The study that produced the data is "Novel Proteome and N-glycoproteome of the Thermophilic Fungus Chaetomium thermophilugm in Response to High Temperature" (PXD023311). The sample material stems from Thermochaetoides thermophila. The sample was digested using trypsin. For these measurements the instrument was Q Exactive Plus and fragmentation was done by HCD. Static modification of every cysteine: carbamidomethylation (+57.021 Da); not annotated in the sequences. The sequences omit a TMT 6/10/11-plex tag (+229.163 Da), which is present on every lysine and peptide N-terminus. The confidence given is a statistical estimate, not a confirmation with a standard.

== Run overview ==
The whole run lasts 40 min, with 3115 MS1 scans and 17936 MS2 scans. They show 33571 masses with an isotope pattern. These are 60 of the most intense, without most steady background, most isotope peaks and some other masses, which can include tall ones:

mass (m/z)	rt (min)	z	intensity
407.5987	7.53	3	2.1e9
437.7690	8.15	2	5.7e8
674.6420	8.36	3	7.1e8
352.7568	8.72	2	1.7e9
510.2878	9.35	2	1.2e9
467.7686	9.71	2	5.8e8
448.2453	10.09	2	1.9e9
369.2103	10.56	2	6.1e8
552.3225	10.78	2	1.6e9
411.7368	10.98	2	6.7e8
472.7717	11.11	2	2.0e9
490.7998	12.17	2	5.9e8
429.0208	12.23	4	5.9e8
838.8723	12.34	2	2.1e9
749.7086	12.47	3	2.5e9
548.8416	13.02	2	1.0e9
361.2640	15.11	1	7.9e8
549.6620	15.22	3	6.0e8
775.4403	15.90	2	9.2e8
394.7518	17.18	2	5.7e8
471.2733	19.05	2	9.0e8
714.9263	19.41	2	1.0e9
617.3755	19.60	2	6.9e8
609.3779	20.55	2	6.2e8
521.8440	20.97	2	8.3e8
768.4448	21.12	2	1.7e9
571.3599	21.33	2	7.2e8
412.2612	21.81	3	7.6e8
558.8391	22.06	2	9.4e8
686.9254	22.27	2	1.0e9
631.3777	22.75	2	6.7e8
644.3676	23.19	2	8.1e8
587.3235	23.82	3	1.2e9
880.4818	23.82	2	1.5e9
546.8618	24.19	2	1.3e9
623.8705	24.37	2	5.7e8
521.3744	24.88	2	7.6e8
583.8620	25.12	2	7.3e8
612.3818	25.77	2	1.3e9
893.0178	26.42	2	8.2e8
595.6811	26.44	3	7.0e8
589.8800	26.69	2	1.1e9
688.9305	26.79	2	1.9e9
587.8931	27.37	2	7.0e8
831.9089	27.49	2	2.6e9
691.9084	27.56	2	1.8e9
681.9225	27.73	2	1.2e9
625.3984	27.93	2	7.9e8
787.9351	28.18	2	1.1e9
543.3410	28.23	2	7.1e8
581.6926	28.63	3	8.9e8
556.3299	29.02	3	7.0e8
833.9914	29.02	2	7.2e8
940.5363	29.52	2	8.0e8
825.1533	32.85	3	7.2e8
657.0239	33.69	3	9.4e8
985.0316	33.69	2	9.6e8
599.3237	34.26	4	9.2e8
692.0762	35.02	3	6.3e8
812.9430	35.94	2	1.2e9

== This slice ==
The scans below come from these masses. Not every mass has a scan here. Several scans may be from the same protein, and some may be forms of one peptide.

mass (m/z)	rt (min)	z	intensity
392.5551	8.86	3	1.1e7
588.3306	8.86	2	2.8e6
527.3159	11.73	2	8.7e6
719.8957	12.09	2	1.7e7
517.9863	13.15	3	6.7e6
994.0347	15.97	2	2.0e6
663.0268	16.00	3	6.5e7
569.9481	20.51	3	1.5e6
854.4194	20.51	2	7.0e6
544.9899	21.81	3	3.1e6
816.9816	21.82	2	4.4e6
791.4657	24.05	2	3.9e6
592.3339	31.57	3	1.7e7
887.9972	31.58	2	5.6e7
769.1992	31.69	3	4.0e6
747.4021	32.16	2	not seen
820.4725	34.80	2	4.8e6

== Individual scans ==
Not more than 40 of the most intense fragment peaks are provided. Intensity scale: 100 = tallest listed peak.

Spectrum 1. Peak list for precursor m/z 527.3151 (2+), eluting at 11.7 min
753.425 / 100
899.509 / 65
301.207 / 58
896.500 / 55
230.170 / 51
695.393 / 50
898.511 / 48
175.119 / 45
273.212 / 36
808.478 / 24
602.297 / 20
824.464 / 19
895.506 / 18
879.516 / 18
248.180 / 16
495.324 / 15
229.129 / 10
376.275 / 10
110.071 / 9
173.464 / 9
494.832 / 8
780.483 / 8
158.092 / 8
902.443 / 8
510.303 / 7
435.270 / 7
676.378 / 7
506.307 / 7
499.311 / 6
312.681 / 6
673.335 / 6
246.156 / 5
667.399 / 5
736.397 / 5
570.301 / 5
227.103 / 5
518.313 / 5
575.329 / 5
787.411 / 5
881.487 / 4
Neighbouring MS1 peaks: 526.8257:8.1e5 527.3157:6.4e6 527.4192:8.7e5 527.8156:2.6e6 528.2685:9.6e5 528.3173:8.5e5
Candidate peptides:
- APEPAIAR - 98%
Protein: Uncharacterized protein (CTHT_0017830, G0S2N1, Chaetomium thermophilum)
Fragment annotation: 158.092 (y1-NH3); 175.119 (y1); 227.103 (int. PE); 229.129 (y2-NH3); 230.170 (intact tag); 246.156 (y2); 273.212 (a1); 301.207 (b1); 499.311 (a3); 510.303 (y5-NH3); 518.313 (precursor-H2O²⁺); 667.399 (a5); 695.393 (b5); 736.397 (y7-NH3); 753.425 (y7); 780.483 (a6); 808.478 (b6); 879.516 (b7)

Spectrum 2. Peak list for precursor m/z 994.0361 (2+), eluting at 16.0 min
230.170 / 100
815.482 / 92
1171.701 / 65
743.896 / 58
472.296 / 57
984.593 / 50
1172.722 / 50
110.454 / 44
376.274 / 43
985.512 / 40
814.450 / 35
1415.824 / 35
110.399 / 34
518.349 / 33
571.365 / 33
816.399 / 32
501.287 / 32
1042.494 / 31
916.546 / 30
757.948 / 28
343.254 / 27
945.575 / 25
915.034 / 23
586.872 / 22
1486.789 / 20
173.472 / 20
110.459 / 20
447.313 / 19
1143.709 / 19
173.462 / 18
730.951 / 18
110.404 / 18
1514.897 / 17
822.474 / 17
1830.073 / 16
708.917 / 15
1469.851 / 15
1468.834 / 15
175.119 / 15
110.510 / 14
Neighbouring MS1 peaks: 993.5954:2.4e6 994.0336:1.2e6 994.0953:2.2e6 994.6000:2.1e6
Candidate peptides:
- GVDSKPEPTAWGER - 90%
Protein: Actin-related protein 2/3 complex subunit (CTHT_0054040, G0SBL8, Chaetomium thermophilum)
Fragment annotation: 175.119 (y1); 230.170 (intact tag); 501.287 (b3); 743.896 (y11²⁺); 816.399 (y7); 945.575 (b5); 1042.494 (y9); 1486.789 (y11)
Probable second peptide in the scan: LEVGGEKPAEAAK, charge 2, m/z 993.60; its peaks: 376.274 (y1); 447.313 (y2); 472.296 (b2); 518.349 (y3); 571.365 (b3); 814.450 (b6); 815.482 (y6); 1171.701 (b7); 1415.824 (y10); 1468.834 (b10); 1514.897 (y11)

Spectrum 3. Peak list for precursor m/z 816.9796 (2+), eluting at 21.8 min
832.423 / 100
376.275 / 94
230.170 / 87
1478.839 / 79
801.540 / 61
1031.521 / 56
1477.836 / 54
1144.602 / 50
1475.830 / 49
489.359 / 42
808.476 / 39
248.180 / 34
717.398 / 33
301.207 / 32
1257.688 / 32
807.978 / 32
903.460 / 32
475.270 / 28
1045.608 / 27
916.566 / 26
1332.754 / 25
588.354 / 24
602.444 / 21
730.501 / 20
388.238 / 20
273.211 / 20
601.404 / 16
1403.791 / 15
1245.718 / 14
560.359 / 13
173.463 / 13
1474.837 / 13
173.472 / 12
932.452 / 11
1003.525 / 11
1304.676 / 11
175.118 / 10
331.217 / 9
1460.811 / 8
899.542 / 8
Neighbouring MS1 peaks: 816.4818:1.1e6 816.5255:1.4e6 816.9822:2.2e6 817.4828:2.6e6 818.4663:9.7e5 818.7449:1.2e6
Candidate peptides:
- ASSIEDAQLIK - 99%
Protein: Cation-transporting ATPase-like protein (CTHT_0032200, G0S4Z4, Chaetomium thermophilum)
Fragment annotation: 230.170 (intact tag); 273.211 (a1); 301.207 (b1); 376.275 (y1); 388.238 (b2); 475.270 (b3); 489.359 (y2); 560.359 (a4); 588.354 (b4); 602.444 (y3); 717.398 (b5); 730.501 (y4); 801.540 (y5); 807.978 (precursor-H2O²⁺); 808.476 (precursor-H2O²⁺ M+1); 832.423 (b6); 899.542 (y6-NH3); 903.460 (b7); 916.566 (y6); 1003.525 (a8); 1031.521 (b8); 1045.608 (y7); 1144.602 (b9); 1245.718 (y9); 1257.688 (b10); 1332.754 (y10)

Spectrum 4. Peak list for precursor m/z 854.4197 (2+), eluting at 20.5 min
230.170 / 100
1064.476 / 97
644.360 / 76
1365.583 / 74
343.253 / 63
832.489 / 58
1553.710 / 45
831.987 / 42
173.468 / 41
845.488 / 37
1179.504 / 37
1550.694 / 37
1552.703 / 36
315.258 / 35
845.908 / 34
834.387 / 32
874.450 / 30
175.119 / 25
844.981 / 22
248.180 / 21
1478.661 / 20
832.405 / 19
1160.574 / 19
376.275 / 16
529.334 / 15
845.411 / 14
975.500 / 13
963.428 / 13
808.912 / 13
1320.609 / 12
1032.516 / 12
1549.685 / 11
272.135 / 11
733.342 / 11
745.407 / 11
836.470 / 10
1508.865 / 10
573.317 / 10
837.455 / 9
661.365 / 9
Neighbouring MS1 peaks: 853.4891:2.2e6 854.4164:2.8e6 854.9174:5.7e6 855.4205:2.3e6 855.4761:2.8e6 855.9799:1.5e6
Candidate peptides:
- LWDTETGQCVNR - 99%
Protein: Uncharacterized protein (CTHT_0017830, G0S2N1, Chaetomium thermophilum)
Fragment annotation: 175.119 (y1); 230.170 (intact tag); 272.135 (y2-NH3); 315.258 (a1); 343.253 (b1); 529.334 (b2); 644.360 (b3); 733.342 (y6); 745.407 (b4); 834.387 (y7); 845.411 (precursor-H2O²⁺); 845.908 (precursor-NH3²⁺); 874.450 (b5); 963.428 (y8); 975.500 (b6); 1032.516 (b7); 1064.476 (y9); 1160.574 (b8); 1179.504 (y10); 1320.609 (b9); 1365.583 (y11)

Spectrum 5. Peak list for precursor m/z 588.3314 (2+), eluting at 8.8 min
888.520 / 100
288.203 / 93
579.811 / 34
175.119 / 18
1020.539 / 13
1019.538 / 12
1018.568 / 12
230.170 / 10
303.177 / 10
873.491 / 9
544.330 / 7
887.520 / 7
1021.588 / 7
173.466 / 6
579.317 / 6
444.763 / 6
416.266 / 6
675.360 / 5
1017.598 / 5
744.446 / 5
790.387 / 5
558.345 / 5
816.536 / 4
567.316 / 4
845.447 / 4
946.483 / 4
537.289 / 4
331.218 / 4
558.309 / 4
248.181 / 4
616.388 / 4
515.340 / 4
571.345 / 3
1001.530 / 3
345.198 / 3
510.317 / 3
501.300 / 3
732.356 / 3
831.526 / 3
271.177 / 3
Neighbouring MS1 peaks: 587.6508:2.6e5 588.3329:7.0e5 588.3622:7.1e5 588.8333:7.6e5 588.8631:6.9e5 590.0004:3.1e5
Candidate peptides:
- TLATQEQR - 99%
Protein: Structural maintenance of chromosomes protein 5 (CTHT_0012550, G0S170, Chaetomium thermophilum)
Fragment annotation: 175.119 (y1); 230.170 (intact tag); 303.177 (y2); 331.218 (b1); 515.340 (b3); 616.388 (b4); 744.446 (b5); 845.447 (y7); 873.491 (b6)

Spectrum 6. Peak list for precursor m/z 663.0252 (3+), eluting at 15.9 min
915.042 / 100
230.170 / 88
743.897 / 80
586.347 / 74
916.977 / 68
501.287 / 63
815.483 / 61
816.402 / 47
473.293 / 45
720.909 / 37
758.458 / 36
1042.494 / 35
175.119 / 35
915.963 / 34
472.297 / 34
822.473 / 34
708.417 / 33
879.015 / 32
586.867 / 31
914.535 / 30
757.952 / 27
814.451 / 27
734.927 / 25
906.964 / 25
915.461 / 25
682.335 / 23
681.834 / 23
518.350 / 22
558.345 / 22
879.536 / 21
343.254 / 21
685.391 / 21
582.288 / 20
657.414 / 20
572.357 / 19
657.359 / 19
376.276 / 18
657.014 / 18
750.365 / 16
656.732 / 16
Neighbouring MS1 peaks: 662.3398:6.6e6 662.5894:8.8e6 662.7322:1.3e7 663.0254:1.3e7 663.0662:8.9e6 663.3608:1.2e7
Same neutral mass as scan 2, at another charge and at about the same time. Shared peaks include that scan's b3, y1, y7, y9 and y11²⁺.
Candidate peptides:
- GVDSKPEPTAWGER - 90%
Protein: Actin-related protein 2/3 complex subunit (CTHT_0054040, G0SBL8, Chaetomium thermophilum)
Fragment annotation: 175.119 (y1); 230.170 (intact tag); 473.293 (b5²⁺); 501.287 (b3); 586.347 (b7²⁺); 657.359 (precursor-NH3³⁺); 685.391 (b9²⁺); 720.909 (b10²⁺); 743.897 (y11²⁺); 816.402 (y7); 1042.494 (y9)

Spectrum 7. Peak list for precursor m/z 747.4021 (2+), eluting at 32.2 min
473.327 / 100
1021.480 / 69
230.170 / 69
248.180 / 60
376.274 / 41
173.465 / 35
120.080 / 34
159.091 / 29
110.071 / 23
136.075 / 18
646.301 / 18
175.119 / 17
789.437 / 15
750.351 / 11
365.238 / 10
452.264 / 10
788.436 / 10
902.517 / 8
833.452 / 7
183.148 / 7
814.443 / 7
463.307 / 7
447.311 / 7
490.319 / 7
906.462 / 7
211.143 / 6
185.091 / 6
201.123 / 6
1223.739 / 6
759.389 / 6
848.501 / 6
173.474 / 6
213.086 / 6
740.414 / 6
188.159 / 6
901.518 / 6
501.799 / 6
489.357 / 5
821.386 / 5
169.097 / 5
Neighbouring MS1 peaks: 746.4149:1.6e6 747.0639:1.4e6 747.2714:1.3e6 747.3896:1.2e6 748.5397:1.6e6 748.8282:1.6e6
Candidate peptides:
- WDDLFDPK - 99%
Protein: Squalene synthase (CTHT_0047830, G0SAU6, Chaetomium thermophilum)
Fragment annotation: 120.080 (immonium F); 159.091 (immonium W); 185.091 (int. DP-CO); 213.086 (int. DP); 230.170 (intact tag); 376.274 (y1); 473.327 (y2); 646.301 (b3); 759.389 (b4); 848.501 (y5); 1021.480 (b6)

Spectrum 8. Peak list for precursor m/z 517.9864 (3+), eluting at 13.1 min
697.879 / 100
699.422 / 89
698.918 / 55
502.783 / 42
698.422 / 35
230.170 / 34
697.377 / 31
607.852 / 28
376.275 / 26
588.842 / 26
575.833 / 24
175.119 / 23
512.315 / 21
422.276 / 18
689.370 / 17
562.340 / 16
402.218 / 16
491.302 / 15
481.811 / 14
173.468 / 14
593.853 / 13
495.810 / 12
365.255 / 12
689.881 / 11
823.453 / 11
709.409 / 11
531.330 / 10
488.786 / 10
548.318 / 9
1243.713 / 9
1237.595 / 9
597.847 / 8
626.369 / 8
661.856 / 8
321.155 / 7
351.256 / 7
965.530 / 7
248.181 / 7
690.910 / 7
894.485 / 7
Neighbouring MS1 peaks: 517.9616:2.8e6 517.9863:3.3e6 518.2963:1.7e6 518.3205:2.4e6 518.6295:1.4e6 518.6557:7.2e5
Candidate peptides:
- KAANFADK - 99%
Protein: Cation-transporting ATPase-like protein (CTHT_0032200, G0S4Z4, Chaetomium thermophilum)
Fragment annotation: 230.170 (intact tag); 365.255 (b3²⁺); 376.275 (y1); 422.276 (b4²⁺); 491.302 (y2); 495.810 (b5²⁺); 512.315 (precursor-NH3³⁺); 531.330 (b6²⁺); 562.340 (y3); 588.842 (b7²⁺); 709.409 (y4); 823.453 (y5); 894.485 (y6); 965.530 (y7)

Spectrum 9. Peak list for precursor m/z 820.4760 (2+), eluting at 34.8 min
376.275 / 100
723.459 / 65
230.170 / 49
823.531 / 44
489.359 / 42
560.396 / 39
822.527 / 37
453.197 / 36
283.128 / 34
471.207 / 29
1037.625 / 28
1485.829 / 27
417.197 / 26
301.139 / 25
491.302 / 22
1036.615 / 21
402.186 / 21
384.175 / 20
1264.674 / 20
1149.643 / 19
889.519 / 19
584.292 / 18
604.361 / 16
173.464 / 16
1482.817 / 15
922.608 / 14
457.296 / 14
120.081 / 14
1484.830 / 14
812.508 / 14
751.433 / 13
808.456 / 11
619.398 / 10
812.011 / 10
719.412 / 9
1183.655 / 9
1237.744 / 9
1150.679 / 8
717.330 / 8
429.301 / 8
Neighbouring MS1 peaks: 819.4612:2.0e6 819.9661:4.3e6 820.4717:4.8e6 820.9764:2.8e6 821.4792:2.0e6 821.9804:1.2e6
Candidate peptides:
- GGLFFGLLDDK - 99%
Protein: Pyridoxamine 5'-phosphate oxidase N-terminal domain-containing protein (CTHT_0039710, G0S4C7, Chaetomium thermophilum)
Fragment annotation: 120.081 (immonium F); 230.170 (intact tag); 376.275 (y1); 429.301 (a3); 457.296 (b3); 491.302 (y2); 604.361 (b4); 719.412 (y4); 751.433 (b5); 808.456 (b6); 889.519 (y6); 1149.643 (b9); 1183.655 (y8); 1264.674 (b10)

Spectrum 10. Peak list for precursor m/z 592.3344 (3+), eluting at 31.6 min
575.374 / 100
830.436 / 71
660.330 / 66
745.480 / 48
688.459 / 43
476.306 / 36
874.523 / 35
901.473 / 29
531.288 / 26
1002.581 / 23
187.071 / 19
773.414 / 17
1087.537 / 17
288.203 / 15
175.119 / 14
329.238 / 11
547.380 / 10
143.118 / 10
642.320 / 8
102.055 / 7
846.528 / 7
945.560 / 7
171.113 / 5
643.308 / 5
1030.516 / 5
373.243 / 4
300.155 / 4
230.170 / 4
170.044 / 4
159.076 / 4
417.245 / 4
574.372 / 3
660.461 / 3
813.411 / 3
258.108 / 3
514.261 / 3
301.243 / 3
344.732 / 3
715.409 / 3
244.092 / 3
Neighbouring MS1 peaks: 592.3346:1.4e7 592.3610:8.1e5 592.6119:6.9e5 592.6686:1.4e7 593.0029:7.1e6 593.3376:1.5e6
Candidate peptides:
- VFVIGEAGIENELR - 99%
Protein: 4-nitrophenylphosphatase (CTHT_0025390, G0S5Y7, Chaetomium thermophilum)
Fragment annotation: 102.055 (immonium E); 143.118 (int. IG-CO); 159.076 (int. GE-CO); 171.113 (int. IG); 175.119 (y1); 187.071 (int. GE); 230.170 (intact tag); 244.092 (int. EN); 258.108 (int. GEA); 288.203 (y2); 300.155 (int. IGE); 301.243 (a1); 329.238 (b1); 417.245 (y3); 476.306 (b2); 514.261 (y4-NH3); 531.288 (y4); 547.380 (a3); 575.374 (b3); 642.320 (y5-H2O); 643.308 (y5-NH3); 660.330 (y5); 660.461 (a4); 688.459 (b4); 745.480 (b5); 773.414 (y6); 813.411 (y7-NH3); 830.436 (y7); 846.528 (a6); 874.523 (b6); 901.473 (y8); 945.560 (b7); 1002.581 (b8); 1030.516 (y9); 1087.537 (y10)

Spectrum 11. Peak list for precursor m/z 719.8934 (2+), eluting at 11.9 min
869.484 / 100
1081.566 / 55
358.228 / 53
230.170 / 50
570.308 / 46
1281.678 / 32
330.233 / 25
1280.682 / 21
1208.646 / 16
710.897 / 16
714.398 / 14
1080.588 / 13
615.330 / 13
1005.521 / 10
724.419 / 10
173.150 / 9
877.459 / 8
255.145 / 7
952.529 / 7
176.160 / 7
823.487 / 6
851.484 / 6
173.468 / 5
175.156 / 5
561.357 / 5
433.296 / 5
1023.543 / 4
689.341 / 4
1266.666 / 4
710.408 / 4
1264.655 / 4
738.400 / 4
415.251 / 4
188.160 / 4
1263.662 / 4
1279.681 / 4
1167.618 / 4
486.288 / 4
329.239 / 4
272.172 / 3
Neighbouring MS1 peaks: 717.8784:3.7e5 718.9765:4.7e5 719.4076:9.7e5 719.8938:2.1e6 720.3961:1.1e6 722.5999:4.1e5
Candidate peptides: no peptide assigned

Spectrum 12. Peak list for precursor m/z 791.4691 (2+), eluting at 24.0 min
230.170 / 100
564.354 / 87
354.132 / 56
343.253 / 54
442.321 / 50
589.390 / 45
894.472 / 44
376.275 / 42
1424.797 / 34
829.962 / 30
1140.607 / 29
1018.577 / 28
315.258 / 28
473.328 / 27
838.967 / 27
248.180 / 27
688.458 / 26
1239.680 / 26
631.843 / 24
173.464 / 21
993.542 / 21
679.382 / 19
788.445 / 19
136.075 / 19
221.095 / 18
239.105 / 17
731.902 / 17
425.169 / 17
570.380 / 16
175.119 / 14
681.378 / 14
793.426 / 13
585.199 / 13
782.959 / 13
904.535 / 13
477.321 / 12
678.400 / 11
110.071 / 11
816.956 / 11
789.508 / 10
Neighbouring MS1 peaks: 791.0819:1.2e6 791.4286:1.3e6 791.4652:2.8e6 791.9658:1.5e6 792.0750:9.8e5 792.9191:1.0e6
Candidate peptides:
- IVFVTN(deam)NSTK - 65%
- IVFVTNN(deam)STK - 35%
The site of the modification is ambiguous.
Protein: 4-nitrophenylphosphatase (CTHT_0025390, G0S5Y7, Chaetomium thermophilum)
Fragment annotation under the best match: 230.170 (intact tag); 315.258 (a1); 343.253 (b1); 376.275 (y1); 442.321 (b2); 477.321 (y2); 564.354 (y3); 589.390 (b3); 678.400 (y4); 688.458 (b4); 782.959 (precursor-NH3²⁺); 789.508 (b5); 793.426 (y5); 894.472 (y6); 904.535 (b6); 993.542 (y7); 1018.577 (b7); 1140.607 (y8); 1239.680 (y9)

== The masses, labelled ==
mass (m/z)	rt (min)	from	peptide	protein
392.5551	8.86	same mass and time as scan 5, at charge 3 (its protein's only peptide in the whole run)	TLATQEQR	Structural maintenance of chromosomes protein 5 (G0S170) (rests on one peptide)
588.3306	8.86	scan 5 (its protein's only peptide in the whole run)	TLATQEQR	Structural maintenance of chromosomes protein 5 (G0S170) (rests on one peptide)
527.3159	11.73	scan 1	APEPAIAR	Uncharacterized protein (G0S2N1)
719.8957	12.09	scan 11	unlabelled	-
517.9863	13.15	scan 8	KAANFADK	Cation-transporting ATPase-like protein (G0S4Z4)
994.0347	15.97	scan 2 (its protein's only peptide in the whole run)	GVDSKPEPTAWGER	Actin-related protein 2/3 complex subunit (G0SBL8) (rests on one peptide)
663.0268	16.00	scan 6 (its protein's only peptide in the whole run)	GVDSKPEPTAWGER	Actin-related protein 2/3 complex subunit (G0SBL8) (rests on one peptide)
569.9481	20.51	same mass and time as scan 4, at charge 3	LWDTETGQCVNR	Uncharacterized protein (G0S2N1)
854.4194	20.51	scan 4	LWDTETGQCVNR	Uncharacterized protein (G0S2N1)
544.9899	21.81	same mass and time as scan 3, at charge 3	ASSIEDAQLIK	Cation-transporting ATPase-like protein (G0S4Z4)
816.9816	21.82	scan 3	ASSIEDAQLIK	Cation-transporting ATPase-like protein (G0S4Z4)
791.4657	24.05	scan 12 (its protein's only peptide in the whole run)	IVFVTN(deam)NSTK (site uncertain)	4-nitrophenylphosphatase (G0S5Y7) (rests on one peptide)
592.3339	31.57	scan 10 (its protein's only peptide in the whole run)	VFVIGEAGIENELR	4-nitrophenylphosphatase (G0S5Y7) (rests on one peptide)
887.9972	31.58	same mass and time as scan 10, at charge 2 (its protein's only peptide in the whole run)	VFVIGEAGIENELR	4-nitrophenylphosphatase (G0S5Y7) (rests on one peptide)
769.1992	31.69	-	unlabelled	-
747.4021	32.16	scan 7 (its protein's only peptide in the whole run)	WDDLFDPK	Squalene synthase (G0SAU6) (rests on one peptide)
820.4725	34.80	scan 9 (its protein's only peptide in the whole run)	GGLFFGLLDDK	Pyridoxamine 5'-phosphate oxidase N-terminal domain-containing protein (G0S4C7) (rests on one peptide)

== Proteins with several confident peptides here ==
- Scans 1 and 4: 2 peptides of Uncharacterized protein (CTHT_0017830, G0S2N1, Chaetomium thermophilum). These scans cover residues 183-190 and 322-333 of its 547 residues.
- Scans 3 and 8: 2 peptides of Cation-transporting ATPase-like protein (CTHT_0032200, G0S4Z4, Chaetomium thermophilum). These scans cover residues 90-100 and 986-993 of its 1328 residues.
- Scans 10 and 12: 2 peptides of 4-nitrophenylphosphatase (CTHT_0025390, G0S5Y7, Chaetomium thermophilum). These scans cover residues 27-36 and 81-94 of its 277 residues.